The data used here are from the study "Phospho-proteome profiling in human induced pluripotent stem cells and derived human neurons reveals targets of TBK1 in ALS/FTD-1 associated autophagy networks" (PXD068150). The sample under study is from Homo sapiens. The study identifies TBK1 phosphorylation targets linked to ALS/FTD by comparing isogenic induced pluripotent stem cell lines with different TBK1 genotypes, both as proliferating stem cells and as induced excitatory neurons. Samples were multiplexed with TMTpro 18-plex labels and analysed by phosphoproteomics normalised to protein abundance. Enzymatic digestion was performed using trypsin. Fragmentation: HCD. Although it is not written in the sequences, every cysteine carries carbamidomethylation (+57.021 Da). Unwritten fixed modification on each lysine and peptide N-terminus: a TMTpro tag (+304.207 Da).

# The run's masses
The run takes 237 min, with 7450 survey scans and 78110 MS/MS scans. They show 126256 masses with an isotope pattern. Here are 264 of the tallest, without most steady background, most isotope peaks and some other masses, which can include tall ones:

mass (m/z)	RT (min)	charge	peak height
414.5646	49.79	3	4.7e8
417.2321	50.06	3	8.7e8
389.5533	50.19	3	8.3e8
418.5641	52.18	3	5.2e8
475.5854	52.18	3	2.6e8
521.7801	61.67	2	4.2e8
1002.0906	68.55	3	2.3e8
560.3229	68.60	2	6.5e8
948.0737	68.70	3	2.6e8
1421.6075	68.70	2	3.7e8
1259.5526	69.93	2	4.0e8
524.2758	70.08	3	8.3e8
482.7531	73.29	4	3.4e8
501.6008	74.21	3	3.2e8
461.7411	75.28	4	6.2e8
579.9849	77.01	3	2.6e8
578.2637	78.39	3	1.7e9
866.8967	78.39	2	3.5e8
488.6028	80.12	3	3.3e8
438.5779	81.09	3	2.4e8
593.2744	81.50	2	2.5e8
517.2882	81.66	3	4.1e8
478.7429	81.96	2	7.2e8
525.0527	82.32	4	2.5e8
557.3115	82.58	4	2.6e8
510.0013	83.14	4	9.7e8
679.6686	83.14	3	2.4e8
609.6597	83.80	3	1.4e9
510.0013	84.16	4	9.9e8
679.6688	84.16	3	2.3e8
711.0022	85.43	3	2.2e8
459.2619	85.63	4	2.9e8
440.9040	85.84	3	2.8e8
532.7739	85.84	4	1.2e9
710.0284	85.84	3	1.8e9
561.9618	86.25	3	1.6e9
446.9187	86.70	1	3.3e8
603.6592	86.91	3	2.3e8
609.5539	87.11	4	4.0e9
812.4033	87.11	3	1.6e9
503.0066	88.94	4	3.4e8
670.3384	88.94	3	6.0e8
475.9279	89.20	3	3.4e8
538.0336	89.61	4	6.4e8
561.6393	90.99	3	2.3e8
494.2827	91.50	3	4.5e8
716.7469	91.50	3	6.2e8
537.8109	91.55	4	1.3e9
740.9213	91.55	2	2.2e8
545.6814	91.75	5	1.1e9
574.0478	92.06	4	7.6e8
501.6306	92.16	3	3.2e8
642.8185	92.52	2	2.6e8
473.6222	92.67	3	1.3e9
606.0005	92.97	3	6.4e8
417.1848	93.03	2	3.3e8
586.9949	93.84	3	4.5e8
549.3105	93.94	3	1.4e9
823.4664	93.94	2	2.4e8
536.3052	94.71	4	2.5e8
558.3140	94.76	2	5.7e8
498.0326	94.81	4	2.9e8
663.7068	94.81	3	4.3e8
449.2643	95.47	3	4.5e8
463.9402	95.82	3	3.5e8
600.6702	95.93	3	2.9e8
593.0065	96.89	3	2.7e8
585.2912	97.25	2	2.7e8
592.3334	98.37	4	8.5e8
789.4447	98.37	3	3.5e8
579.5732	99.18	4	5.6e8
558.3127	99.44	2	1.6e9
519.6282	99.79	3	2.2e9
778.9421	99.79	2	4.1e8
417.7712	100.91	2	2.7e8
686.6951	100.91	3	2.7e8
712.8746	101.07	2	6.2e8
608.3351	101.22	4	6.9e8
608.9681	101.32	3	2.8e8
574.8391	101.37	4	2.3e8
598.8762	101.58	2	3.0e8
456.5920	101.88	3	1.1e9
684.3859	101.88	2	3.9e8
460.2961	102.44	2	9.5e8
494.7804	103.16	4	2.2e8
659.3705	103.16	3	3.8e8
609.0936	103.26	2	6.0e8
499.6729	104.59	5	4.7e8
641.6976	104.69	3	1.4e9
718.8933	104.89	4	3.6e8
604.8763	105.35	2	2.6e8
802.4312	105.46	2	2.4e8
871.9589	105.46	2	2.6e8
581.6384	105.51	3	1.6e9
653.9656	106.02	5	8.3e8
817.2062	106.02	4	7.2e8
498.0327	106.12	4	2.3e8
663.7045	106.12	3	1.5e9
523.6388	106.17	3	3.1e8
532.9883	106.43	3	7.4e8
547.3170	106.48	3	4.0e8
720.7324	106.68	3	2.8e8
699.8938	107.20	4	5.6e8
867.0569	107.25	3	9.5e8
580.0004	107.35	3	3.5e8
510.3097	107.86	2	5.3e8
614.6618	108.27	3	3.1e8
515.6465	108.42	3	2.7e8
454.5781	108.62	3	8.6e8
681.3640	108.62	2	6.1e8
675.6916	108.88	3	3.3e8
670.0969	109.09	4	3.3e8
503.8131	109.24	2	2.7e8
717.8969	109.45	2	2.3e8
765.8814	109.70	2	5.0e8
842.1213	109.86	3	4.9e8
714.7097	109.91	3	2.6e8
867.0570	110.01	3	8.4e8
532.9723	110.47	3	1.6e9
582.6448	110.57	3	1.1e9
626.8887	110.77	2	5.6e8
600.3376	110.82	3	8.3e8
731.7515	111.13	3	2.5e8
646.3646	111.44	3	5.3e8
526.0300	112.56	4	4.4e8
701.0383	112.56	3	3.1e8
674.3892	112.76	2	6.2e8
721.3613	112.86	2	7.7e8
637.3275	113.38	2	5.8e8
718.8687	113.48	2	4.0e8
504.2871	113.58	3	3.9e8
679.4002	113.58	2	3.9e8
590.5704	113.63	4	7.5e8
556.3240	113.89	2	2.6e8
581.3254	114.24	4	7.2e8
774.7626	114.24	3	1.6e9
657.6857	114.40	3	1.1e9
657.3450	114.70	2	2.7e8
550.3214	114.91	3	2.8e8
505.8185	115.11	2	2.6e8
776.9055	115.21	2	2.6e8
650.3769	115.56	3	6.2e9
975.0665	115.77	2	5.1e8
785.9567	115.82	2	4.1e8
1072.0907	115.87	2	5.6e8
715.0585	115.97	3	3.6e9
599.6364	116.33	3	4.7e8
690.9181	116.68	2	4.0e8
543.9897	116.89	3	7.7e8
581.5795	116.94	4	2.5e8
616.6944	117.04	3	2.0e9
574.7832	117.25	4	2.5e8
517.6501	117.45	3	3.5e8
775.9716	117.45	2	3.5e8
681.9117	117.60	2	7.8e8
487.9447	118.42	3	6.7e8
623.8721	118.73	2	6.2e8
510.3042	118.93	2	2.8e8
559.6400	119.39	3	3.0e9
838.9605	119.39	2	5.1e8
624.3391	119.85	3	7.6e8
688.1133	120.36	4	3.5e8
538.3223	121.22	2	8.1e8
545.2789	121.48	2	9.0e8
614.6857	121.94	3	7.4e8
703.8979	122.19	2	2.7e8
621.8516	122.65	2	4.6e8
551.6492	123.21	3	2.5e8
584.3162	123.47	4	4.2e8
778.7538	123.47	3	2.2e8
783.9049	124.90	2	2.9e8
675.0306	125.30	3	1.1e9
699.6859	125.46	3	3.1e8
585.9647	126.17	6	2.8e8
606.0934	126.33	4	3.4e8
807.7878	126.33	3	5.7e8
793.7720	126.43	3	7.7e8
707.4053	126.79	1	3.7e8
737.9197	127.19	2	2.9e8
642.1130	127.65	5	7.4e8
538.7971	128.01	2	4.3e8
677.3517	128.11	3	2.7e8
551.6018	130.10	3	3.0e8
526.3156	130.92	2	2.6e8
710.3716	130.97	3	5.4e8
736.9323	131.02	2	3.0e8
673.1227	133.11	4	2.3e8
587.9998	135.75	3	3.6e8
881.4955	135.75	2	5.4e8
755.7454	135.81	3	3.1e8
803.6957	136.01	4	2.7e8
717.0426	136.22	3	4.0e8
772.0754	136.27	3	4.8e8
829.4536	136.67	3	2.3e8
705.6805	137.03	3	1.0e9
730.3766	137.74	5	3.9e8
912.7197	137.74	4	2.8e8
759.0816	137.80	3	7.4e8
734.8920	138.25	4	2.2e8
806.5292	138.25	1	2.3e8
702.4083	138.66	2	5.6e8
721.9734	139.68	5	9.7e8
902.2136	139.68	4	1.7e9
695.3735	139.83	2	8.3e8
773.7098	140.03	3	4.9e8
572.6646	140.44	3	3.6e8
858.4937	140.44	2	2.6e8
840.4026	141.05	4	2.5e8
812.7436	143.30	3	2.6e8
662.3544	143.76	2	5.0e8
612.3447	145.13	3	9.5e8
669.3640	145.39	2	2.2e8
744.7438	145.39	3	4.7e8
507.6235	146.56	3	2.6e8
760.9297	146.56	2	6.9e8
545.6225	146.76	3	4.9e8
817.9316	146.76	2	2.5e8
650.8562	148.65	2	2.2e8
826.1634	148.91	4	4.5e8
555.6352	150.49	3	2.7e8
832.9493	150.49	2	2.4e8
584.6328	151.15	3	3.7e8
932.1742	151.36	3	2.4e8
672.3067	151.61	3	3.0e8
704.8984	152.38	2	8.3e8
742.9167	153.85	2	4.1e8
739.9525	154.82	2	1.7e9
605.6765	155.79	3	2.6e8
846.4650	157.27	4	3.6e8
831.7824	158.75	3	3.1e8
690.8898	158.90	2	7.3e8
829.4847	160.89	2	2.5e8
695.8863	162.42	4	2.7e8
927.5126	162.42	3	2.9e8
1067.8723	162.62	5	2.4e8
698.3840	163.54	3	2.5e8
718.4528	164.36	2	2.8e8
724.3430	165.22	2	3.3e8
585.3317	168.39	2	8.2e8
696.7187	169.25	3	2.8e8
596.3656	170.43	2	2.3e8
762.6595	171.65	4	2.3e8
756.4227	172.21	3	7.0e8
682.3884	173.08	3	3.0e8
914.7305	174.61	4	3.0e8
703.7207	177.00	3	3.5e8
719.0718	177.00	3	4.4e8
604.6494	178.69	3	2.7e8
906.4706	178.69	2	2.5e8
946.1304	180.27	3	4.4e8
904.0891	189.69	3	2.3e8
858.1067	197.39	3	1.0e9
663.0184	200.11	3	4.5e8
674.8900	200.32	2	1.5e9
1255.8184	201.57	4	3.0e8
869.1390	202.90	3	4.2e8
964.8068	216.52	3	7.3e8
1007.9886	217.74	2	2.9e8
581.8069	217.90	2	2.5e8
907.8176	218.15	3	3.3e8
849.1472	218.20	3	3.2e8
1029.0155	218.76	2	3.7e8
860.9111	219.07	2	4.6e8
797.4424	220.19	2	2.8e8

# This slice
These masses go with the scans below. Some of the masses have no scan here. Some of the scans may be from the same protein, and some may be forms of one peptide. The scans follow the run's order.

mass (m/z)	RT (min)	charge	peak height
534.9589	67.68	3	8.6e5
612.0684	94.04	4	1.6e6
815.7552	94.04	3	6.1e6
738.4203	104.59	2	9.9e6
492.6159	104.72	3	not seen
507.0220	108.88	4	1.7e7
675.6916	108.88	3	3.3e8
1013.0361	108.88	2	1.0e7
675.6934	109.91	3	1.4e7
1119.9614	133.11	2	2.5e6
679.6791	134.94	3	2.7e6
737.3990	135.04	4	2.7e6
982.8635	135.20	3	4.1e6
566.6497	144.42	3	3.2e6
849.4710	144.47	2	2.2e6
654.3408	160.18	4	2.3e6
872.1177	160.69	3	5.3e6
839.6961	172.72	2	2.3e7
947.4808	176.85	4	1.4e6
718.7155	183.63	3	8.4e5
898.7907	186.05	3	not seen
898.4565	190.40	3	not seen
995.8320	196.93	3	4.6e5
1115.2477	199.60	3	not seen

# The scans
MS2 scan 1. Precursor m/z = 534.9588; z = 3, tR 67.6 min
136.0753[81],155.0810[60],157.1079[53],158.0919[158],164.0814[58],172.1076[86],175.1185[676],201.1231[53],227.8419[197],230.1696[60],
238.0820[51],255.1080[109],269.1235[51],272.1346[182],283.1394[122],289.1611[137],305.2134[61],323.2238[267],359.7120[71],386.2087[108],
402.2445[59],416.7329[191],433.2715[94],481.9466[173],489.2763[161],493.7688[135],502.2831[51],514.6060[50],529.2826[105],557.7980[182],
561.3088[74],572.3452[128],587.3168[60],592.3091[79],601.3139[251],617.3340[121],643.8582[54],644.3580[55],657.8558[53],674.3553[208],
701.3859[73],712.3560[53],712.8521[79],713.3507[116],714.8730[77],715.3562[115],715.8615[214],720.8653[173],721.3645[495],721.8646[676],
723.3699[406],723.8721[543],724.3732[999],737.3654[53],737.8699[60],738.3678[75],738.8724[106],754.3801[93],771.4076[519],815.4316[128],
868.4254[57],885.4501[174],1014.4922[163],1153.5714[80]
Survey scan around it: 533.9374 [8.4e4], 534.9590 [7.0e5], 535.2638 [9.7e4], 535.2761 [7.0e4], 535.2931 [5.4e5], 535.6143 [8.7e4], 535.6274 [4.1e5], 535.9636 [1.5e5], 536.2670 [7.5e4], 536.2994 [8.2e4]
Labelled peaks: 155.0810 (internal PG), 157.1079 (y1-H2O), 158.0919 (y1-NH3), 175.1185 (y1), 201.1231 (internal SL), 269.1235 (internal NPG), 272.1346 (y2-NH3), 283.1394 (internal PGQ), 289.1611 (y2), 305.2134 (whole tag), 359.7120 (b3++), 386.2087 (y7++), 402.2445 (y3), 416.7329 (b4++), 433.2715 (b1), 489.2763 (y4), 493.7688 (b6++), 529.2826 (prec-NH3+++), 557.7980 (b7++), 572.3452 (b2-NH3), 592.3091 (b8-H2O++), 601.3139 (b8++), 617.3340 (y5), 657.8558 (b9++), 674.3553 (y6), 701.3859 (b3-NH3), 714.8730 (b10++), 754.3801 (y7-NH3), 771.4076 (y7), 815.4316 (b4-NH3), 868.4254 (y8-NH3), 885.4501 (y8), 1014.4922 (y9), 1153.5714 (y10-NH3)
Interpretation: QRENPGQSLNR
P(correct): 99%
Protein: Homeobox protein cut-like 1 (CUX1, P39880)

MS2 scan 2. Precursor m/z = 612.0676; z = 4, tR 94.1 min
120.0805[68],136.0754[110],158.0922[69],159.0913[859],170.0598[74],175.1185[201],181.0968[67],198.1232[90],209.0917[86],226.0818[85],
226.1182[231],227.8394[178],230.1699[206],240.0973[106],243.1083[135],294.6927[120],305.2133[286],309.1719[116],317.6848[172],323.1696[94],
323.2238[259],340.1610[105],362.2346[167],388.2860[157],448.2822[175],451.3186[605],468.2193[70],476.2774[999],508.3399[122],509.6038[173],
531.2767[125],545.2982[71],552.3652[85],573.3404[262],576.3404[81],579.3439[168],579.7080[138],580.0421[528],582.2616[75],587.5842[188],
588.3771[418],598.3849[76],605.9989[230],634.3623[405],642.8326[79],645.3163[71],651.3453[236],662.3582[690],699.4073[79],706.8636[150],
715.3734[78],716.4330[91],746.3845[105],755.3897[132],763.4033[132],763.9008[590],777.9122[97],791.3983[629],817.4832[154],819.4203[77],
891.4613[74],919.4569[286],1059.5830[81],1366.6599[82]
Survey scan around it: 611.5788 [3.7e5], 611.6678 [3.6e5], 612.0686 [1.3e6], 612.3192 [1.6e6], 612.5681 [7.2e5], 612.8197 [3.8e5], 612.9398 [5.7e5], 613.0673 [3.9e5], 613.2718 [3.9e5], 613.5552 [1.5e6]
Labelled peaks: 159.0913 (imm W), 198.1232 (internal QP-CO), 226.1182 (internal QP), 243.1083 (internal QN), 294.6927 (y2++), 305.2133 (whole tag), 340.1610 (internal PQN), 362.2346 (b1), 448.2822 (a2), 451.3186 (y1), 468.2193 (internal QPQN), 476.2774 (b2), 509.6038 (y10+++), 582.2616 (internal PQNQN), 588.3771 (y2), 634.3623 (a3), 642.8326 (y8-NH3++), 651.3453 (y8++), 662.3582 (b3), 699.4073 (y3-NH3), 706.8636 (y9-NH3++), 715.3734 (y9++), 716.4330 (y3), 755.3897 (y10-NH3++), 763.4033 (a4), 763.9008 (y10++), 791.3983 (b4), 817.4832 (y4), 819.4203 (y11-NH3++), 891.4613 (a5), 919.4569 (b5), 1059.5830 (y6)
Interpretation: GNWEQPQNQNQTQHK
P(correct): 99%
Protein: Ubiquitin-associated protein 2-like (UBAP2L, Q14157)

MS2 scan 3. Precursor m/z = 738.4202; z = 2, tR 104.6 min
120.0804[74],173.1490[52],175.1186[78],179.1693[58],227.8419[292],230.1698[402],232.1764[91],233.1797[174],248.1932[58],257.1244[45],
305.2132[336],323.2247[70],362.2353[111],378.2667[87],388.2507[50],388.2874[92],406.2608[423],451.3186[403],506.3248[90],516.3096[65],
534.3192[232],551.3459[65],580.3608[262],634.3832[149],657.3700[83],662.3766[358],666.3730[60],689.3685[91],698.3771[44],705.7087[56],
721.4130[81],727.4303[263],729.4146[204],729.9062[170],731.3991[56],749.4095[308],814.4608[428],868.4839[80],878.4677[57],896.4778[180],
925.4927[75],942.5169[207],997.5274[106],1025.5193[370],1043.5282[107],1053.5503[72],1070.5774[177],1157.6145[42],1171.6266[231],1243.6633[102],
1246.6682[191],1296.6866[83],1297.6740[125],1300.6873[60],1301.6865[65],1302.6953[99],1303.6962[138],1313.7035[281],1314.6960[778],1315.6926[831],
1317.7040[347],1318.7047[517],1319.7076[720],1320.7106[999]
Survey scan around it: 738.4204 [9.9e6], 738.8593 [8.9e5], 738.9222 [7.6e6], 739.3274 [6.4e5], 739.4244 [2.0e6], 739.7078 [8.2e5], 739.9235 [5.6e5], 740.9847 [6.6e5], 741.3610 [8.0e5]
Labelled peaks: 120.0804 (imm F), 305.2132 (whole tag), 378.2667 (a1), 406.2608 (b1), 451.3186 (y1), 506.3248 (a2), 516.3096 (b2-H2O), 534.3192 (b2), 580.3608 (y2), 634.3832 (a3), 662.3766 (b3), 721.4130 (a4), 727.4303 (y3), 729.4146 (prec-H2O++), 729.9062 (prec-NH3++), 731.3991 (b4-H2O), 749.4095 (b4), 814.4608 (y4), 868.4839 (a5), 878.4677 (b5-H2O), 896.4778 (b5), 925.4927 (y5-NH3), 942.5169 (y5), 997.5274 (a6), 1025.5193 (b6), 1053.5503 (y6-NH3), 1070.5774 (y6)
Interpretation: TQQSFEK
P(correct): 99%
Protein: Ubiquitin-associated protein 2-like (UBAP2L, Q14157)

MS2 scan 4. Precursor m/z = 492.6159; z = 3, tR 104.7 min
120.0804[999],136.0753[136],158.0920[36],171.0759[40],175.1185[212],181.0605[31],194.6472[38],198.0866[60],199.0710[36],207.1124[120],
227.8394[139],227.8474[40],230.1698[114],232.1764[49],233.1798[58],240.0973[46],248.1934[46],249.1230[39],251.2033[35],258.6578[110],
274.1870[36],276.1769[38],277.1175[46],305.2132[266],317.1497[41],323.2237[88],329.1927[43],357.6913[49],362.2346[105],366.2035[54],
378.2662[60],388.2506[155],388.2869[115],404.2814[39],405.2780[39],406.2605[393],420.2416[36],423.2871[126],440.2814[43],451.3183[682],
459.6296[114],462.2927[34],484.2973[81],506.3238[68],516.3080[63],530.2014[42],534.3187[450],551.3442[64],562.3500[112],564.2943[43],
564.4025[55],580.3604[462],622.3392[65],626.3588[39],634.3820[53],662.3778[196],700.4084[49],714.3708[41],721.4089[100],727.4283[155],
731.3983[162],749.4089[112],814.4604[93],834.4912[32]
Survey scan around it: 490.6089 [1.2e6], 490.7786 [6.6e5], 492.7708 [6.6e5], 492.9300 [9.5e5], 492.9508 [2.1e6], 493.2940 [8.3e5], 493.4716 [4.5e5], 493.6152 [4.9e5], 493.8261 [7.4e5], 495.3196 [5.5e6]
The same neutral mass as scan 3, in a different charge state and at about the same time. Shared peaks include that scan's b1, b2, b3, b4, y1, y2, y3 and y4.
Labelled peaks: 120.0804 (imm F), 249.1230 (internal FE-CO), 277.1175 (internal FE), 305.2132 (whole tag), 378.2662 (a1), 406.2605 (b1), 451.3183 (y1), 506.3238 (a2), 516.3080 (b2-H2O), 534.3187 (b2), 562.3500 (y2-H2O), 580.3604 (y2), 634.3820 (a3), 662.3778 (b3), 721.4089 (a4), 727.4283 (y3), 731.3983 (b4-H2O), 749.4089 (b4), 814.4604 (y4)
Interpretation: TQQSFEK
P(correct): 99%
Protein: Ubiquitin-associated protein 2-like (UBAP2L, Q14157)

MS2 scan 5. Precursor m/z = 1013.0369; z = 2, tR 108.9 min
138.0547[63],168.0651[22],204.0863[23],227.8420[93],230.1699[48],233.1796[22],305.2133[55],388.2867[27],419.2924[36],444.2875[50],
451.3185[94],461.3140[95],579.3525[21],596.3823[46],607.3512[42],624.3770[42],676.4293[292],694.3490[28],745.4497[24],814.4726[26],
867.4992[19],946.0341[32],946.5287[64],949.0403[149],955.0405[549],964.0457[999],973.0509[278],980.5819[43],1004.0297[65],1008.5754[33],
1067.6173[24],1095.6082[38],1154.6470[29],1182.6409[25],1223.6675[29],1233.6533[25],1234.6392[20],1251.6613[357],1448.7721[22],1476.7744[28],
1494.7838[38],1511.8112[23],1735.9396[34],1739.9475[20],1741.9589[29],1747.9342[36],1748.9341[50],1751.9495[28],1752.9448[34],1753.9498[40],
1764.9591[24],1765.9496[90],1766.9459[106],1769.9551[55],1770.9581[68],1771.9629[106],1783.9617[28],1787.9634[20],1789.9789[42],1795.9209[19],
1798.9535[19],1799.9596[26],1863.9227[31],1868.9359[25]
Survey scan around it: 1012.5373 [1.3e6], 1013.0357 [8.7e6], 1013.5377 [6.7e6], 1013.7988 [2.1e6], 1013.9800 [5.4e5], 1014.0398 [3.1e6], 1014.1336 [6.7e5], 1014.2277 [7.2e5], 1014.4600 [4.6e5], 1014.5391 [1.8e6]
Labelled peaks: 305.2133 (whole tag), 451.3185 (y1), 461.3140 (b1), 596.3823 (a2), 607.3512 (b2-NH3), 624.3770 (b2), 676.4293 (y3), 745.4497 (y4-H3PO4), 964.0457 (prec-H3PO4++), 980.5819 (a6), 1004.0297 (prec-H2O++), 1008.5754 (b6), 1067.6173 (a7), 1095.6082 (b7), 1154.6470 (a8), 1182.6409 (b8), 1251.6613 (b9-H3PO4), 1476.7744 (b11-H3PO4)
Interpretation: RYPSSISSS[+79.9663]PQK
P(correct): 99%
Protein: Ubiquitin-associated protein 2-like (UBAP2L, Q14157)

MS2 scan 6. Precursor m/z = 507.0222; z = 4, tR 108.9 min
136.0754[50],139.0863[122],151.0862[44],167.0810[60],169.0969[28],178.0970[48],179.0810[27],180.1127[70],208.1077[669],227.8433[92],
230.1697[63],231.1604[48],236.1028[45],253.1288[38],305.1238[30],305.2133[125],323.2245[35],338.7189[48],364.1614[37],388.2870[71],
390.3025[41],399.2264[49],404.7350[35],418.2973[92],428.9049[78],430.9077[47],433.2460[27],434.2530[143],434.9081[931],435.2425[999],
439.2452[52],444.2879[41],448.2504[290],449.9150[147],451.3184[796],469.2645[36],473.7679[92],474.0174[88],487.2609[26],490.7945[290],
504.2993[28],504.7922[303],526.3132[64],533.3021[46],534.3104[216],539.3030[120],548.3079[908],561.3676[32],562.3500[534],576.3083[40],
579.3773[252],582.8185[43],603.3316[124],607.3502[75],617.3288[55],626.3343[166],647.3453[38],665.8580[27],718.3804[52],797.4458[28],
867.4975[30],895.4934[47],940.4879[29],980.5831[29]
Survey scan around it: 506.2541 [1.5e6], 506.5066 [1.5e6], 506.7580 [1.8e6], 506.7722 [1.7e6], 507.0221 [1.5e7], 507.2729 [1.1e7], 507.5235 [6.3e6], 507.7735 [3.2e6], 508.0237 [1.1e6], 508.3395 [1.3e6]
Labelled peaks: 136.0754 (imm Y), 231.1604 (b1++), 305.2133 (whole tag), 338.7189 (y3++), 404.7350 (b4++), 439.2452 (b5-H2O++), 448.2504 (b5++), 451.3184 (y1), 504.7922 (b6++), 539.3030 (b7-H3PO4++), 561.3676 (y2-H2O), 562.3500 (y2-NH3), 579.3773 (y2), 582.8185 (b8-H3PO4++), 607.3502 (b2-NH3), 626.3343 (b9-H3PO4++), 867.4975 (a5), 895.4934 (b5)
Interpretation: RYPSSIS[+79.9663]SSPQK
P(correct): 50%
Alternative assignments: RYPSSISS[+79.9663]SPQK [25%]; RYPSSISSS[+79.9663]PQK [20%]
Positional isomers that this scan does not fully resolve.
Protein: Ubiquitin-associated protein 2-like (UBAP2L, Q14157)

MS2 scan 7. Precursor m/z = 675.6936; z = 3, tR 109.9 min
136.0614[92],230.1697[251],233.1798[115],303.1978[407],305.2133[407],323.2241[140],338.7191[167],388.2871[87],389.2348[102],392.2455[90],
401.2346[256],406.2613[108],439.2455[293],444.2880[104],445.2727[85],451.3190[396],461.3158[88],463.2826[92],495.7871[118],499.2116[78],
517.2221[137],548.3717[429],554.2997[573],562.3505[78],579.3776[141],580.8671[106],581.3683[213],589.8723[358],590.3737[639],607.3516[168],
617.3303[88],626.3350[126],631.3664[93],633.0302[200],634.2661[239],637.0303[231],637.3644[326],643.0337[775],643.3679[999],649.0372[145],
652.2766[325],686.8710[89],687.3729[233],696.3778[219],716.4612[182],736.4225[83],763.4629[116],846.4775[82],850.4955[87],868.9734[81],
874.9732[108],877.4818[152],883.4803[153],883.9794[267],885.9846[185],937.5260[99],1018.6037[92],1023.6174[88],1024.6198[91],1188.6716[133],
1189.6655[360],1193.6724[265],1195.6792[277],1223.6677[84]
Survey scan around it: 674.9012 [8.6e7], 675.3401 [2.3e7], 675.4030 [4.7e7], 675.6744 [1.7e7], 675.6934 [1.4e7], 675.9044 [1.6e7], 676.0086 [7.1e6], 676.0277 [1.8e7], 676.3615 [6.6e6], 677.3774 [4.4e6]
Labelled peaks: 305.2133 (whole tag), 338.7191 (y3++), 439.2455 (b5-H3PO4++), 451.3190 (y1), 461.3158 (b1), 495.7871 (b6-H3PO4++), 562.3505 (y2-NH3), 579.3776 (y2), 607.3516 (b2-NH3), 626.3350 (b9-H3PO4++), 643.0337 (prec-H3PO4+++), 643.3679 (prec-H3PO4+++ iso1), 763.4629 (y4), 850.4955 (y5), 877.4818 (b5-H3PO4), 937.5260 (y6)
Interpretation: RYPSS[+79.9663]ISSSPQK
P(correct): 65%
Alternative assignments: RYPS[+79.9663]SISSSPQK [30%]
Positional isomers that this scan does not fully resolve.
Protein: Ubiquitin-associated protein 2-like (UBAP2L, Q14157)

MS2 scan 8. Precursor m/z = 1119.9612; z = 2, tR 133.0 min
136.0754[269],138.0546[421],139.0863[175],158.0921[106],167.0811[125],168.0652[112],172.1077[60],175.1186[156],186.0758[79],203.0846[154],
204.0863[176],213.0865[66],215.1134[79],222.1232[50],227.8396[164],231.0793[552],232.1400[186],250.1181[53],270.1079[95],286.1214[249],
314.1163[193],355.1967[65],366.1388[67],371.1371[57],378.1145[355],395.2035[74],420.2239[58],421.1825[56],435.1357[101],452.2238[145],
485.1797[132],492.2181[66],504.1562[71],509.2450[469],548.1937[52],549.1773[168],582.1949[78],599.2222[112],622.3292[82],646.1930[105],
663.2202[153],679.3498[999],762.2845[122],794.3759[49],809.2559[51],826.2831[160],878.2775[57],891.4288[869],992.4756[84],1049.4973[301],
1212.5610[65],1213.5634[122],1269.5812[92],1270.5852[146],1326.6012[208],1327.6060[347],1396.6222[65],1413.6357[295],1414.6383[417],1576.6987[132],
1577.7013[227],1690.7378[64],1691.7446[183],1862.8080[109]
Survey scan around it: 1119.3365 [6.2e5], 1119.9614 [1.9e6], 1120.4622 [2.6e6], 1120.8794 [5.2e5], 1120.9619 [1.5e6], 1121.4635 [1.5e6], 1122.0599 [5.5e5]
Labelled peaks: no ion series assigned
Interpretation: no reliable match

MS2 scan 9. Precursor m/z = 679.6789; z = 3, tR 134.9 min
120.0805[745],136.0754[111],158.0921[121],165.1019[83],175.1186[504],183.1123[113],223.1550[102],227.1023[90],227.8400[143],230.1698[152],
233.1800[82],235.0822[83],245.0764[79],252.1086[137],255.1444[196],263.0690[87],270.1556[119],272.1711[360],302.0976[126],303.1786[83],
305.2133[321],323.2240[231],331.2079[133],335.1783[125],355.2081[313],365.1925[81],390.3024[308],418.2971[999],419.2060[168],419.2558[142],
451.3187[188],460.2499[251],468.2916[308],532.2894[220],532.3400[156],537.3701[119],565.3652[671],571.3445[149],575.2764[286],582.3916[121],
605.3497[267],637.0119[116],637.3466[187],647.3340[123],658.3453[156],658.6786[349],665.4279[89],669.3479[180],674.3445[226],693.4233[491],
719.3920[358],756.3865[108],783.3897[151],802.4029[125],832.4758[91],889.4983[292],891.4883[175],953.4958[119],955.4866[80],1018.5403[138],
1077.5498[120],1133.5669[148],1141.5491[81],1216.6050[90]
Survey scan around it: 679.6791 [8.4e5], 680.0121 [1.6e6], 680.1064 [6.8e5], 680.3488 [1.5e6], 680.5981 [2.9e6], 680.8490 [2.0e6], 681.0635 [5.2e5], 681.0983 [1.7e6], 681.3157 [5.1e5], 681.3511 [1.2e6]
Labelled peaks: 120.0805 (imm F), 158.0921 (y1-NH3), 175.1186 (y1), 245.0764 (internal DE), 252.1086 (internal NH), 255.1444 (y2-NH3), 263.0690 (internal M[+15.9949]D), 272.1711 (y2), 302.0976 (internal DEG), 303.1786 (y5-CH4SO++), 305.2133 (whole tag), 335.1783 (y5++), 355.2081 (y3-CH4SO), 365.1925 (internal LNH), 390.3024 (a1), 418.2971 (b1), 419.2060 (y3), 468.2916 (y4-CH4SO), 532.2894 (y4), 537.3701 (a2), 565.3652 (b2), 605.3497 (y5-CH4SO), 658.3453 (prec-CH4SO+++), 658.6786 (prec-CH4SO+++ iso1), 665.4279 (a3), 669.3479 (y5), 693.4233 (b3), 719.3920 (y6-CH4SO), 783.3897 (y6), 832.4758 (y7-CH4SO), 889.4983 (y8-CH4SO), 891.4883 (b5-CH4SO), 953.4958 (y8), 955.4866 (b5), 1018.5403 (y9-CH4SO), 1077.5498 (b7-CH4SO), 1133.5669 (y10-CH4SO), 1141.5491 (b7)
Interpretation: IFQM[+15.9949]DEGLNHIM[+15.9949]PR
P(correct): 99%
Protein: Ubiquitin carboxyl-terminal hydrolase 4 (USP4, Q13107)

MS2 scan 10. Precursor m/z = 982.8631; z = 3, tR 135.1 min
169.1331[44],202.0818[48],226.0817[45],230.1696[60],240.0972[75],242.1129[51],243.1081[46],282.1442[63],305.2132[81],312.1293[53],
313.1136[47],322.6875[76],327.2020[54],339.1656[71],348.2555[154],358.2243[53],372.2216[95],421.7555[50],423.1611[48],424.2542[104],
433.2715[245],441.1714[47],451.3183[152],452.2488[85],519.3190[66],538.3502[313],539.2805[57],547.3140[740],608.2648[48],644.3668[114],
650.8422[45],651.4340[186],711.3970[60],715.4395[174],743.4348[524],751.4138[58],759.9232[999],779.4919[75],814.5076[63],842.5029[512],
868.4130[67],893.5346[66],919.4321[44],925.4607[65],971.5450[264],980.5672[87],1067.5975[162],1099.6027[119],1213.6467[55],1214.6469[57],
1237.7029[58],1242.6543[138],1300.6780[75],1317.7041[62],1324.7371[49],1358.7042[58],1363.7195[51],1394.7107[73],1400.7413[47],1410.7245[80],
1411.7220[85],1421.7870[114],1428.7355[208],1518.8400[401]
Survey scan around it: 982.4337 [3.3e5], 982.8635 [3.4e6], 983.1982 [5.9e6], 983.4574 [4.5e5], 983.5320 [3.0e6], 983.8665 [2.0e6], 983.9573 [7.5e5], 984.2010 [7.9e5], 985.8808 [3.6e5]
Labelled peaks: 202.0818 (internal NS), 242.1129 (internal PSG), 243.1081 (internal QN), 282.1442 (internal PPS), 305.2132 (whole tag), 339.1656 (internal PPSG), 433.2715 (b1), 451.3183 (y1), 452.2488 (internal PPSGL), 519.3190 (a2), 538.3502 (y2), 539.2805 (internal PPSGLS), 547.3140 (b2), 644.3668 (b3), 651.4340 (y3), 711.3970 (y11++), 715.4395 (a4), 743.4348 (b4), 751.4138 (y12-NH3++), 759.9232 (y12++), 779.4919 (y4), 814.5076 (a5), 842.5029 (b5), 893.5346 (y5), 971.5450 (b6), 980.5672 (y6), 1067.5975 (y7), 1099.6027 (b7), 1213.6467 (b8), 1214.6469 (b8 iso1), 1237.7029 (y9), 1300.6780 (b9), 1324.7371 (y10), 1400.7413 (a10), 1410.7245 (b10-H2O), 1411.7220 (b10-H2O iso1), 1421.7870 (y11), 1428.7355 (b10), 1518.8400 (y12)
Interpretation: QNPVVEQNSQPPSGLSSNQLSK
P(correct): 99%
Protein: Transcription intermediary factor 1-alpha (TRIM24, O15164)

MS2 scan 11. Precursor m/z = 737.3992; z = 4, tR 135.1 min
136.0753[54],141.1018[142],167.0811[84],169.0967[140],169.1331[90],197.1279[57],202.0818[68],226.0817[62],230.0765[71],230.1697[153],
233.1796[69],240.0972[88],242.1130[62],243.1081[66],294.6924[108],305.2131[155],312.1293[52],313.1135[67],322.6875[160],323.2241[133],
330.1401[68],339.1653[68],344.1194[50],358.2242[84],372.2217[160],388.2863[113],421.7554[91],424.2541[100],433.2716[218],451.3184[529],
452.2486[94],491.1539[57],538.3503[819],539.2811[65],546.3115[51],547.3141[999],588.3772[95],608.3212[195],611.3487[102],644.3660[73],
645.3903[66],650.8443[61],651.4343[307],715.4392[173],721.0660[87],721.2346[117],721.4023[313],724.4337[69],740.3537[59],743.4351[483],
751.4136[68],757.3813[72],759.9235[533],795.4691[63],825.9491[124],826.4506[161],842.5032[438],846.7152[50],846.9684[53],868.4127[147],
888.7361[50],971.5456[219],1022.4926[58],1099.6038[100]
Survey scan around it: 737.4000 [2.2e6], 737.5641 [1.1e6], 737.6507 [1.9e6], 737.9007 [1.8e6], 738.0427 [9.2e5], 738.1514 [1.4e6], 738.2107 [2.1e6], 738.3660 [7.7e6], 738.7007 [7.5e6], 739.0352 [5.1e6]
Same neutral mass as scan 10, in a different charge state and at about the same time. Recurring here: that scan's b4, b5, b6, b7, y1, y2, y3 and y12++.
Labelled peaks: 169.1331 (internal PV-CO), 197.1279 (internal PV), 202.0818 (internal NS), 242.1130 (internal PSG), 243.1081 (internal QN), 305.2131 (whole tag), 312.1293 (internal QNS-H2O), 330.1401 (internal QNS), 339.1653 (internal PPSG), 433.2716 (b1), 451.3184 (y1), 452.2486 (internal PPSGL), 538.3503 (y2), 539.2811 (internal PPSGLS), 547.3141 (b2), 644.3660 (b3), 651.4343 (y3), 715.4392 (a4), 743.4351 (b4), 751.4136 (y12-NH3++), 759.9235 (y12++), 842.5032 (b5), 971.5456 (b6), 1099.6038 (b7)
Interpretation: QNPVVEQNSQPPSGLSSNQLSK
P(correct): 99%
Protein: Transcription intermediary factor 1-alpha (TRIM24, O15164)

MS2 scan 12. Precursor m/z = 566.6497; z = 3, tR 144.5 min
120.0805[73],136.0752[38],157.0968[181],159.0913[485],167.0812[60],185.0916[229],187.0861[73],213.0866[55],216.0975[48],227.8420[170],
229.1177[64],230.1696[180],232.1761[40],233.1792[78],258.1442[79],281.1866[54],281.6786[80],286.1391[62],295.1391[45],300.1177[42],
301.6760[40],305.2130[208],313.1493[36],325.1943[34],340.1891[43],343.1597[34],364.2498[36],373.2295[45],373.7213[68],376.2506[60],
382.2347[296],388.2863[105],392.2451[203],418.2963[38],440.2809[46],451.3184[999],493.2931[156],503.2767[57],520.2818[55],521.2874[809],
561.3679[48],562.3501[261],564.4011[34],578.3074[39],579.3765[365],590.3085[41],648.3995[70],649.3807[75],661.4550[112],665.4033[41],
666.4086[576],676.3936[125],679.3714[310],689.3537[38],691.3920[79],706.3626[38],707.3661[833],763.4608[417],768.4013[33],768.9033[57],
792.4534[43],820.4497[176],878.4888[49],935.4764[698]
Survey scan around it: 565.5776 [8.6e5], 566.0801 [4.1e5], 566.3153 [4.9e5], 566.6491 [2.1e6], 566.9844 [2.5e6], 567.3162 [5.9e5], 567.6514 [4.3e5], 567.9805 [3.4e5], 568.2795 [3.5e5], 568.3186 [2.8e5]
Labelled peaks: 157.0968 (internal PS-CO), 159.0913 (imm W), 167.0812 (internal PS-H2O), 185.0916 (internal PS), 213.0866 (internal DP), 216.0975 (internal SQ), 229.1177 (internal LD), 281.6786 (y2-NH3++), 295.1391 (internal PSQ-H2O), 300.1177 (internal DPS), 305.2130 (whole tag), 313.1493 (internal PSQ), 325.1943 (y3-NH3++), 364.2498 (a1), 373.2295 (y4-H2O++), 373.7213 (y4-NH3++), 382.2347 (y4++), 392.2451 (b1), 451.3184 (y1), 493.2931 (a2), 503.2767 (b2-H2O), 521.2874 (b2), 561.3679 (y2-H2O), 562.3501 (y2-NH3), 579.3765 (y2), 648.3995 (y3-H2O), 649.3807 (y3-NH3), 666.4086 (y3), 679.3714 (a3), 689.3537 (b3-H2O), 707.3661 (b3), 763.4608 (y4), 792.4534 (a4), 820.4497 (b4), 878.4888 (y5), 935.4764 (b5)
Interpretation: SEWLDPSQK
P(correct): 99%
Protein: Transcription intermediary factor 1-alpha (TRIM24, O15164)

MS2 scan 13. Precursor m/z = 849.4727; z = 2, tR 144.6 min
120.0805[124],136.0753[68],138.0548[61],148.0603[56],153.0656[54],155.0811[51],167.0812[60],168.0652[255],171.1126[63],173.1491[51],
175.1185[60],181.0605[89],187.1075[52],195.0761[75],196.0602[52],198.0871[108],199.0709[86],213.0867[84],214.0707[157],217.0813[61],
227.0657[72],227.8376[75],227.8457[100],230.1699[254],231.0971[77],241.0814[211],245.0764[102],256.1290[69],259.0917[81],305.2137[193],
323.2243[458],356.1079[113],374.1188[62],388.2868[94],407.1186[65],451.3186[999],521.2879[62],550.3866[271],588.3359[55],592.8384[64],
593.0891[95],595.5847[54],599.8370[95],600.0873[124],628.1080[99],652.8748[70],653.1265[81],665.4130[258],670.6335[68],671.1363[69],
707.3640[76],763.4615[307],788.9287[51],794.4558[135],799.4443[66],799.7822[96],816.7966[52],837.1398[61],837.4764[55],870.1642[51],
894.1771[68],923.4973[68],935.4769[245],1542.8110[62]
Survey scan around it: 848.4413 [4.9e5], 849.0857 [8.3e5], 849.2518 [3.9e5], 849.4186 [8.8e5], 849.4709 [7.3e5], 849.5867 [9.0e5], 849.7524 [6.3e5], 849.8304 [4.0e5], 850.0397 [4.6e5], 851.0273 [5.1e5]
The same neutral mass as scan 12, at another charge and at about the same time. The peaks in common include scan 12's b2, b3, b5, y1 and y4.
Labelled peaks: 305.2137 (whole tag), 451.3186 (y1), 521.2879 (b2), 707.3640 (b3), 763.4615 (y4), 935.4769 (b5)
Interpretation: SEWLDPSQK
P(correct): 95%
Protein: Transcription intermediary factor 1-alpha (TRIM24, O15164)

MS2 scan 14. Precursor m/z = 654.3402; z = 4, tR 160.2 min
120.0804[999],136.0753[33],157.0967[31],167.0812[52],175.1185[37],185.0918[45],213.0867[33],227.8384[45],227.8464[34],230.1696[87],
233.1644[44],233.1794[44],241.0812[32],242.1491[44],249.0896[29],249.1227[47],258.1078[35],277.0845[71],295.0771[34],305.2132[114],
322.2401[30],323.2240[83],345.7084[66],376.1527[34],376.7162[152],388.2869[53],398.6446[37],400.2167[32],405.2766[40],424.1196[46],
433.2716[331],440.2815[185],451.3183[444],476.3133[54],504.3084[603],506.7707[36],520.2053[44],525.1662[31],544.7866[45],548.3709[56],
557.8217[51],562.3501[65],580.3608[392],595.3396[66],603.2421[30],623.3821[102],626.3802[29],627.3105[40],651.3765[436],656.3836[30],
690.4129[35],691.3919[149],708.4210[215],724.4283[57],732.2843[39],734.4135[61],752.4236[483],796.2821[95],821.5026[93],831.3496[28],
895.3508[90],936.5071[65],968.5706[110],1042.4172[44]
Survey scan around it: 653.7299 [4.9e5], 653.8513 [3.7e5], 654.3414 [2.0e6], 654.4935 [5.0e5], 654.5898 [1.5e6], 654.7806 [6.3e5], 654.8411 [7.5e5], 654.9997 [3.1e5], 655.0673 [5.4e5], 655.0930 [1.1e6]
Labelled peaks: 120.0804 (imm F), 157.0967 (internal PS-CO), 167.0812 (internal PS-H2O), 185.0918 (internal PS), 242.1491 (internal LQ), 249.0896 (internal TM[+15.9949]), 249.1227 (internal FT), 258.1078 (internal QE), 277.0845 (internal M[+15.9949]E), 295.0771 (internal M[+15.9949]M[+15.9949]), 305.2132 (whole tag), 345.7084 (y3-H2O++), 376.1527 (internal M[+15.9949]EV), 405.2766 (a1), 424.1196 (internal M[+15.9949]M[+15.9949]E), 433.2716 (b1), 451.3183 (y1), 476.3133 (a2), 504.3084 (b2), 520.2053 (internal PSSTM[+15.9949]), 525.1662 (internal TM[+15.9949]M[+15.9949]E), 562.3501 (y2-H2O), 580.3608 (y2), 623.3821 (a3), 651.3765 (b3), 690.4129 (y3-H2O), 691.3919 (y3-NH3), 708.4210 (y3), 724.4283 (a4), 734.4135 (b4-H2O), 752.4236 (b4), 821.5026 (y4), 936.5071 (b6), 968.5706 (y5)
Interpretation: QAFTPSSTM[+15.9949]M[+15.9949]EVFLQEK
P(correct): 99%
Protein: Ubiquitin-associated protein 2-like (UBAP2L, Q14157)

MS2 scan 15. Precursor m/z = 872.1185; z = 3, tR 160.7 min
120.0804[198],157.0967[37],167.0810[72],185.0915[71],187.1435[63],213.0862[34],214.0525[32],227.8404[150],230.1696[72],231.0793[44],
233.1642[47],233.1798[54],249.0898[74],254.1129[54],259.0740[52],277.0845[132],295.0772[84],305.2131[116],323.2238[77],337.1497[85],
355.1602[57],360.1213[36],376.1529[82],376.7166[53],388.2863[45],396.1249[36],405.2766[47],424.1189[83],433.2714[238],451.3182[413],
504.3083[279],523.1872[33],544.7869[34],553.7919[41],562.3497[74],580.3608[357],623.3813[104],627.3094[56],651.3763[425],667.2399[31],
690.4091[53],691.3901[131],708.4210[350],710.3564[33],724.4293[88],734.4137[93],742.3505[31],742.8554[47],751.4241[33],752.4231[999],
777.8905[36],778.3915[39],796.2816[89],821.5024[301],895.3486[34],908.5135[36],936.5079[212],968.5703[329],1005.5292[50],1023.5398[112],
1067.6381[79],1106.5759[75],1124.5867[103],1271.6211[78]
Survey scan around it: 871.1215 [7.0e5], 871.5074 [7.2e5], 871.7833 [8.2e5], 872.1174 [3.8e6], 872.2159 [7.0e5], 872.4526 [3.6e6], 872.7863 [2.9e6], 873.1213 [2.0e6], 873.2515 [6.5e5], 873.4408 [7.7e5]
Same neutral mass as scan 14, in a different charge state and at about the same time. The peaks in common include that scan's b3, b4, b6, y1, y2, y3, y4 and y5.
Labelled peaks: 120.0804 (imm F), 157.0967 (internal PS-CO), 167.0810 (internal PS-H2O), 185.0915 (internal PS), 231.0793 (internal TM[+15.9949]-H2O), 249.0898 (internal TM[+15.9949]), 259.0740 (internal M[+15.9949]E-H2O), 277.0845 (internal M[+15.9949]E), 295.0772 (internal M[+15.9949]M[+15.9949]), 305.2131 (whole tag), 376.1529 (internal M[+15.9949]EV), 396.1249 (internal TM[+15.9949]M[+15.9949]), 405.2766 (a1), 424.1189 (internal M[+15.9949]M[+15.9949]E), 433.2714 (b1), 451.3182 (y1), 504.3083 (b2), 523.1872 (internal M[+15.9949]M[+15.9949]EV), 562.3497 (y2-H2O), 580.3608 (y2), 623.3813 (a3), 651.3763 (b3), 667.2399 (internal PSSTM[+15.9949]M[+15.9949]), 690.4091 (y3-H2O), 691.3901 (y3-NH3), 708.4210 (y3), 724.4293 (a4), 734.4137 (b4-H2O), 752.4231 (b4), 821.5024 (y4), 908.5135 (a6), 936.5079 (b6), 968.5703 (y5), 1005.5292 (b7-H2O), 1023.5398 (b7), 1067.6381 (y6), 1106.5759 (b8-H2O), 1124.5867 (b8), 1271.6211 (b9)
Interpretation: QAFTPSSTM[+15.9949]M[+15.9949]EVFLQEK
P(correct): 99%
Protein: Ubiquitin-associated protein 2-like (UBAP2L, Q14157)

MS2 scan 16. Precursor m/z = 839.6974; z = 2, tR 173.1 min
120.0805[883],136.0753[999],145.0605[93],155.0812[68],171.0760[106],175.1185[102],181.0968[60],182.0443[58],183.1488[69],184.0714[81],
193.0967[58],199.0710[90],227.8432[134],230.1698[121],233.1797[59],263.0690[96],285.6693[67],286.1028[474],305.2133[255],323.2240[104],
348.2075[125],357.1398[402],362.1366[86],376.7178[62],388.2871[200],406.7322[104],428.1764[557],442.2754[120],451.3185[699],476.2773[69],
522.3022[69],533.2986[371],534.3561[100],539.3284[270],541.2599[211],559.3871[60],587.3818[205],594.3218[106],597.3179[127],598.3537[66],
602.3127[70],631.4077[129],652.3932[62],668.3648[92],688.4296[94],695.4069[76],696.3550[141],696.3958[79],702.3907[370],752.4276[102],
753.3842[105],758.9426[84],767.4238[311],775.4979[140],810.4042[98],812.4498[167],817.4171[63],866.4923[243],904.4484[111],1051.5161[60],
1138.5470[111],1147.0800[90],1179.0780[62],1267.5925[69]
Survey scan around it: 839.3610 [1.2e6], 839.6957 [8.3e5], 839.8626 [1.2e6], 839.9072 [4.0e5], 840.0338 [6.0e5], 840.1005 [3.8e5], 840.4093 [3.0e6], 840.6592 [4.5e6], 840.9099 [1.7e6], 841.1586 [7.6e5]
Labelled peaks: no ion series assigned
Interpretation: not identified

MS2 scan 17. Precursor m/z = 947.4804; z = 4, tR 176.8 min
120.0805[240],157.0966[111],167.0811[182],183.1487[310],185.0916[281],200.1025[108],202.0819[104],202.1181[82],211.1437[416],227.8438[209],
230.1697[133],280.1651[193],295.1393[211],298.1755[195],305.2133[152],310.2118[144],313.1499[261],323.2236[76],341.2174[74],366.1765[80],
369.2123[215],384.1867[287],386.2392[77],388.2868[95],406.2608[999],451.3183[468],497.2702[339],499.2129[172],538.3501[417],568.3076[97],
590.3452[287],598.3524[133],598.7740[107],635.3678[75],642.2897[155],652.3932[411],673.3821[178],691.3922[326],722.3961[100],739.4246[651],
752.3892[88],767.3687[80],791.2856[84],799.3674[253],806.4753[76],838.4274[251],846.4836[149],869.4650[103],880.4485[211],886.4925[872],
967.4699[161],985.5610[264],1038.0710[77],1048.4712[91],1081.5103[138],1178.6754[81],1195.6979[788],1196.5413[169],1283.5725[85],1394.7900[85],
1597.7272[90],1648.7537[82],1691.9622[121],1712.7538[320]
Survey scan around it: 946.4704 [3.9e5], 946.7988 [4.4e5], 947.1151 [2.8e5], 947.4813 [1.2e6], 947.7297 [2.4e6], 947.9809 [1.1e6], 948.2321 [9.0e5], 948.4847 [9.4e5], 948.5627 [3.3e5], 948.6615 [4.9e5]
Labelled peaks: 120.0805 (imm F), 157.0966 (internal PS-CO), 167.0811 (internal PS-H2O), 183.1487 (internal PL-CO), 185.0916 (internal PS), 200.1025 (internal QA), 202.0819 (internal SN), 211.1437 (internal PL), 280.1651 (internal PSL-H2O), 295.1393 (internal PSQ-H2O), 298.1755 (internal PSL), 305.2133 (whole tag), 310.2118 (internal PLV), 313.1499 (internal PSQ), 369.2123 (internal APSL), 384.1867 (internal PSQA), 406.2608 (b1), 451.3183 (y1), 497.2702 (internal PSLAQ), 538.3501 (y2), 590.3452 (b3), 598.3524 (y8++), 635.3678 (y3-NH3), 652.3932 (y3), 673.3821 (b4-H2O), 691.3922 (b4), 722.3961 (y4-NH3), 739.4246 (y4), 838.4274 (b5), 846.4836 (y13++), 869.4650 (y5-NH3), 886.4925 (y5), 967.4699 (b6), 985.5610 (y6), 1038.0710 (y17++), 1081.5103 (b7), 1178.6754 (y8-NH3), 1195.6979 (y8), 1196.5413 (b8), 1283.5725 (b9), 1394.7900 (y10), 1597.7272 (b12), 1648.7537 (b13-CH4SO), 1691.9622 (y13), 1712.7538 (b13)
Interpretation: TPSTM[+15.9949]ENDSSNLDPSQAPSLAQPLVFSNSK
P(correct): 99%
Protein: Ubiquitin-associated protein 2-like (UBAP2L, Q14157)

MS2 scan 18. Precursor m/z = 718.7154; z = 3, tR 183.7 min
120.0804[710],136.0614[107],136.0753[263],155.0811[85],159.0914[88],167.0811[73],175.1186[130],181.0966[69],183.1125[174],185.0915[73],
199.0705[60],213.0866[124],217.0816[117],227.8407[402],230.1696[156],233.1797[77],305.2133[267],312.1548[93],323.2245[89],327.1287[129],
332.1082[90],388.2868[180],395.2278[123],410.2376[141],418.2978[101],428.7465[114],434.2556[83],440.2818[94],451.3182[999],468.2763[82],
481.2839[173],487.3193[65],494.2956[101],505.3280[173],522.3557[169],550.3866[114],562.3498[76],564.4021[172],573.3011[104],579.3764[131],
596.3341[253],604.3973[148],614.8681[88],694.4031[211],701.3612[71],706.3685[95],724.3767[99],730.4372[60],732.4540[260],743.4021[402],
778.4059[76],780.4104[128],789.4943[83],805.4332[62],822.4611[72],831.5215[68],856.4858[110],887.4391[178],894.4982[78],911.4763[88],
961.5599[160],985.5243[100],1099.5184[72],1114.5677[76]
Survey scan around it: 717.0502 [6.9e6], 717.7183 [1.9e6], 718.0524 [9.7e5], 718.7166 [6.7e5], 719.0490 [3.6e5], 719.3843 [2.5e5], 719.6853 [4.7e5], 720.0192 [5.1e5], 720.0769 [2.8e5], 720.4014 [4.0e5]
Labelled peaks: 120.0804 (imm F), 136.0753 (imm Y), 305.2133 (whole tag), 440.2818 (a1), 451.3182 (y1), 468.2763 (b1), 562.3498 (y2-NH3), 579.3764 (y2), 596.3341 (b2), 694.4031 (y3), 706.3685 (y9++), 743.4021 (b3), 805.4332 (y4-NH3), 822.4611 (y4), 856.4858 (b4), 985.5243 (b5), 1114.5677 (b6)
Interpretation: YQFIEEAFQN[+0.9840]QK
P(correct): 90%
Alternative assignments: YQFLEEAFQN[+0.9840]QK [10%]
Leucine and isoleucine cannot be told apart here.
Protein: Transcription intermediary factor 1-alpha (TRIM24, O15164) (or a close relative)

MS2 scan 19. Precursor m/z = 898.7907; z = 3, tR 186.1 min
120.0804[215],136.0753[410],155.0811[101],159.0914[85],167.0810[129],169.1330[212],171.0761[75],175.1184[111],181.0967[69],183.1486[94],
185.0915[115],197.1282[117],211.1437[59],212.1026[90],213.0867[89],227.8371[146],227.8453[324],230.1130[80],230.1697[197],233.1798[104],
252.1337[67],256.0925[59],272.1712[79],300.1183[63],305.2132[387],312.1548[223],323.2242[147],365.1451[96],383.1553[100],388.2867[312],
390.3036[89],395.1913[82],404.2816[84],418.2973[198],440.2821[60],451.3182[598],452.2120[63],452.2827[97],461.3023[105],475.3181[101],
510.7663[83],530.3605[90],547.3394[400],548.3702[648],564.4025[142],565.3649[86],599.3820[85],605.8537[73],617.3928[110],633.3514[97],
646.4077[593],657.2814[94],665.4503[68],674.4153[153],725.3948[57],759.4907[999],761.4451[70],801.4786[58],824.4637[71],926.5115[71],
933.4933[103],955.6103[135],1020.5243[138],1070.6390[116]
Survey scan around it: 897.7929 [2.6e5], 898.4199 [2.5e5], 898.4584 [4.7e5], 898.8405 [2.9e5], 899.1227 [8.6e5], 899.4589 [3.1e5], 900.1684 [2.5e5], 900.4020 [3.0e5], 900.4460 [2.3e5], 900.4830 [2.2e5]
Labelled peaks: 136.0753 (imm Y), 167.0810 (internal SP-H2O), 169.1330 (internal PV-CO), 183.1486 (internal LP-CO), 185.0915 (internal SP), 197.1282 (internal PV), 211.1437 (internal LP), 212.1026 (internal TGA-H2O), 230.1130 (internal TGA), 305.2132 (whole tag), 312.1548 (internal PVD), 365.1451 (internal GGYS), 390.3036 (a1), 418.2973 (b1), 451.3182 (y1), 510.7663 (y8-H3PO4++), 530.3605 (y2-H2O), 547.3394 (b2), 548.3702 (y2), 617.3928 (y3-H2O), 646.4077 (b3), 674.4153 (y4-H2O), 759.4907 (b4), 761.4451 (y5-H3PO4), 933.4933 (y7-H3PO4), 955.6103 (b6), 1020.5243 (y8-H3PO4), 1070.6390 (b7)
Interpretation: IEVLPVDTGAGGYSGN[+0.9840]S[+79.9663]GSPK
P(correct): 85%
Protein: USP6 N-terminal-like protein (USP6NL, Q92738)

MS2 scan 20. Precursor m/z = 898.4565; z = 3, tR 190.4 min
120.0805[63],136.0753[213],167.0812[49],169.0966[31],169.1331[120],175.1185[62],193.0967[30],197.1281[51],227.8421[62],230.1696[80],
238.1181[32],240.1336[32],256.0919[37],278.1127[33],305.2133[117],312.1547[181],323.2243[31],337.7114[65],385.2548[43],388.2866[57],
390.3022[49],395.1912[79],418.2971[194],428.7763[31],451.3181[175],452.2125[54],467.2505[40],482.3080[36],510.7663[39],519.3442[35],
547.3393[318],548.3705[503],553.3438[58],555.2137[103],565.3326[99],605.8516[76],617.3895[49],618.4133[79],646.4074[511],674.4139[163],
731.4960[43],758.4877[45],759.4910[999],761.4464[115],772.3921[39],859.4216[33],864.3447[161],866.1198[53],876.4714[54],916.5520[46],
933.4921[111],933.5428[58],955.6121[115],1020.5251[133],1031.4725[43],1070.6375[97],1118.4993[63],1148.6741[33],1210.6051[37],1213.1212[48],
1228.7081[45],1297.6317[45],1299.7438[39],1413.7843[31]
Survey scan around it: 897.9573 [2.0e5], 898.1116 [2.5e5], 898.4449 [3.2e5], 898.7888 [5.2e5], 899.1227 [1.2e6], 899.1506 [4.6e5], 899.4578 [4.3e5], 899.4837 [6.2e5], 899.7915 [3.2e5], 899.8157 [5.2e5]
Against scan 19, the neutral mass is about 1.00 Da lighter. The peaks in common include that scan's b1, b2, b3, b4, b6, b7, y1 and y2.
Labelled peaks: 136.0753 (imm Y), 169.1331 (internal PV-CO), 197.1281 (internal PV), 278.1127 (internal GGY), 305.2133 (whole tag), 312.1547 (internal PVD), 337.7114 (y4-H3PO4++), 390.3022 (a1), 418.2971 (b1), 451.3181 (y1), 519.3442 (a2), 547.3393 (b2), 548.3705 (y2), 617.3895 (y3-H3PO4), 618.4133 (a3), 646.4074 (b3), 674.4139 (y4-H3PO4), 731.4960 (a4), 759.4910 (b4), 761.4464 (y5-H3PO4), 772.3921 (y4), 859.4216 (y5), 955.6121 (b6), 1070.6375 (b7), 1228.7081 (b9), 1299.7438 (b10), 1413.7843 (b12)
Interpretation: IEVLPVDTGAGGYSGNSGS[+79.9663]PK
P(correct): 99%
Protein: USP6 N-terminal-like protein (USP6NL, Q92738)

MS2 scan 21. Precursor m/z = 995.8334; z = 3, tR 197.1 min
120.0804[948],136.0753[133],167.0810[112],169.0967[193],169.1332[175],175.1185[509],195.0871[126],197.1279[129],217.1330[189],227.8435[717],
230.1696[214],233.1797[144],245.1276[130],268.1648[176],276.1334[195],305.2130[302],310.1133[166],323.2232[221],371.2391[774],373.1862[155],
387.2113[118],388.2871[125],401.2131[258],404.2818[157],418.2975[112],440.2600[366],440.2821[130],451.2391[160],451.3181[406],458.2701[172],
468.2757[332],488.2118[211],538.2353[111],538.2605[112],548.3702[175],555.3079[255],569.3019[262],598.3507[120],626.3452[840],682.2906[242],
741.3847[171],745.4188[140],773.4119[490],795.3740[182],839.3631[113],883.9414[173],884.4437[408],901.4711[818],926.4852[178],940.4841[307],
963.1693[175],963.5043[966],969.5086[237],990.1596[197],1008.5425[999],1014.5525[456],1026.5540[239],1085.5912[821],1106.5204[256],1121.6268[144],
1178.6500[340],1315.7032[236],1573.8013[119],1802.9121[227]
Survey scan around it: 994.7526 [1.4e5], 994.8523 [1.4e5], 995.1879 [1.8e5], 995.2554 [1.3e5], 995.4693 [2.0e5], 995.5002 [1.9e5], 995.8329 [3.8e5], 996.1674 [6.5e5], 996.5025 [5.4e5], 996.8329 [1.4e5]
Labelled peaks: 120.0804 (imm F), 136.0753 (imm Y), 169.0967 (internal AP), 169.1332 (internal PV-CO), 175.1185 (y1), 195.0871 (internal HG), 197.1279 (internal PV), 217.1330 (internal PF-CO), 245.1276 (internal PF), 268.1648 (internal GLP), 276.1334 (internal FQ), 305.2130 (whole tag), 310.1133 (internal DHG), 371.2391 (y3), 373.1862 (internal PFQ), 440.2600 (y4-H3PO4), 440.2821 (a1), 468.2757 (b1), 488.2118 (internal PFQD), 538.2353 (y4), 555.3079 (b2), 598.3507 (a3), 626.3452 (b3), 682.2906 (internal PFQDHG), 741.3847 (y7-H3PO4), 745.4188 (a4), 773.4119 (b4), 839.3631 (y7), 883.9414 (b13++), 884.4437 (b5-NH3), 901.4711 (b5), 940.4841 (b14++), 963.1693 (prec-H3PO4+++), 990.1596 (prec-NH3+++), 1008.5425 (y10-H3PO4), 1014.5525 (b6), 1085.5912 (b7), 1106.5204 (y10), 1121.6268 (y11-H3PO4), 1178.6500 (y12-H3PO4), 1315.7032 (y13-H3PO4), 1802.9121 (y17-H3PO4)
Interpretation: YSAFQLAPFQDHGLPAVSVDS[+79.9663]PVR
P(correct): 95%
Protein: USP6 N-terminal-like protein (USP6NL, Q92738)

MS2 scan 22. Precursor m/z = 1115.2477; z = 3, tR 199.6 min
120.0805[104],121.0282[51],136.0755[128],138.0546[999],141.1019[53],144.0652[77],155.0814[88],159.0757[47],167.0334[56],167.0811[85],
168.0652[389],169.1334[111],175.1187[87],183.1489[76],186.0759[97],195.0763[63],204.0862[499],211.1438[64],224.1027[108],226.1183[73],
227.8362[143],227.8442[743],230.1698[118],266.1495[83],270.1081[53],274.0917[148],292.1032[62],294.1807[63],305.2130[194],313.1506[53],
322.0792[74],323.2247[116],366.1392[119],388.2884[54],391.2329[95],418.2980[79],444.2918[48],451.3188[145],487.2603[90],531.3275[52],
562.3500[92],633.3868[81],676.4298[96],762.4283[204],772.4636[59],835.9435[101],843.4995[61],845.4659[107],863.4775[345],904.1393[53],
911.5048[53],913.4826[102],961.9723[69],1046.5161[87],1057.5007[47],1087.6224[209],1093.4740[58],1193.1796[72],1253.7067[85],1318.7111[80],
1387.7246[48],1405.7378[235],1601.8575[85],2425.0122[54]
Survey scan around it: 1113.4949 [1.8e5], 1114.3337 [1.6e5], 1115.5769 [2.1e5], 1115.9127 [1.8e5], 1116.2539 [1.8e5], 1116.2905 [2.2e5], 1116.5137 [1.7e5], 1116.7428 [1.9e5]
Labelled peaks: 120.0805 (imm F), 175.1187 (y1), 226.1183 (internal APG), 266.1495 (internal PAP), 294.1807 (internal PPV), 305.2130 (whole tag), 322.0792 (internal PGS[+79.9663]), 391.2329 (internal PPPV), 418.2980 (b1), 444.2918 (y4), 562.3500 (b3), 633.3868 (b4), 762.4283 (b5), 772.4636 (y7), 835.9435 (y17-H3PO4++), 843.4995 (y8), 845.4659 (b6-H2O), 863.4775 (b6), 961.9723 (y19++), 1087.6224 (y10), 1253.7067 (b10), 1318.7111 (y13), 1387.7246 (y14-H2O), 1405.7378 (y14), 1601.8575 (y16)
Interpretation: LGSAETPPPVPAPGS[+79.9663]PVSGSSPFATQVGVIR
P(correct): 98%
Protein: Transcription intermediary factor 1-alpha (TRIM24, O15164)

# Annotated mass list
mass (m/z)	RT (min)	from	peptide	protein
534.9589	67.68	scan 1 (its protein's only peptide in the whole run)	QRENPGQSLNR	CUX1 (rests on one peptide)
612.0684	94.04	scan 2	GNWEQPQNQNQTQHK	UBAP2L
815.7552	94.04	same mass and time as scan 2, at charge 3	GNWEQPQNQNQTQHK	UBAP2L
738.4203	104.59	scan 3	TQQSFEK	UBAP2L
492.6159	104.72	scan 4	TQQSFEK	UBAP2L
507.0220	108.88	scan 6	RYPSSIS[+79.9663]SSPQK (site uncertain)	UBAP2L
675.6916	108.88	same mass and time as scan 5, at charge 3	RYPSSISSS[+79.9663]PQK	UBAP2L
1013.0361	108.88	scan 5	RYPSSISSS[+79.9663]PQK	UBAP2L
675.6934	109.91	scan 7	RYPSS[+79.9663]ISSSPQK (site uncertain)	UBAP2L
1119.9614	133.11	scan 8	no label	-
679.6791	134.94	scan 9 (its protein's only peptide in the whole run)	IFQM[+15.9949]DEGLNHIM[+15.9949]PR	USP4 (rests on one peptide)
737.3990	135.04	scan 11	QNPVVEQNSQPPSGLSSNQLSK	TRIM24
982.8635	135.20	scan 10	QNPVVEQNSQPPSGLSSNQLSK	TRIM24
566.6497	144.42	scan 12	SEWLDPSQK	TRIM24
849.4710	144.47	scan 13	SEWLDPSQK	TRIM24
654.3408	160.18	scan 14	QAFTPSSTM[+15.9949]M[+15.9949]EVFLQEK	UBAP2L
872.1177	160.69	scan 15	QAFTPSSTM[+15.9949]M[+15.9949]EVFLQEK	UBAP2L
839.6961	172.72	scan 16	no label	-
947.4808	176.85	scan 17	TPSTM[+15.9949]ENDSSNLDPSQAPSLAQPLVFSNSK	UBAP2L
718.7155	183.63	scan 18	YQFIEEAFQN[+0.9840]QK	TRIM24 (or a close relative)
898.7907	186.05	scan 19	IEVLPVDTGAGGYSGN[+0.9840]S[+79.9663]GSPK	USP6NL
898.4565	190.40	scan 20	IEVLPVDTGAGGYSGNSGS[+79.9663]PK	USP6NL
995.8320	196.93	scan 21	YSAFQLAPFQDHGLPAVSVDS[+79.9663]PVR	USP6NL
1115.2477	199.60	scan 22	LGSAETPPPVPAPGS[+79.9663]PVSGSSPFATQVGVIR	TRIM24

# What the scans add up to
- Scans 2, 3, 4, 5, 6, 7, 14, 15 and 17: 5 peptides of Ubiquitin-associated protein 2-like (UBAP2L, Q14157). These scans cover residues 12-26, 291-320, 422-438, 601-612 and 989-995 of its 1087 residues.
- Scans 10, 11, 12, 13, 18 and 22: 4 peptides of Transcription intermediary factor 1-alpha (TRIM24, O15164). These scans cover residues 96-126, 256-267, 437-458 and 802-810 of its 1050 residues. 1 of the peptides could also come from a close relative.
- Scans 19, 20 and 21: 2 peptides of USP6 N-terminal-like protein (USP6NL, Q92738). These scans cover residues 698-718 and 764-787 of its 828 residues.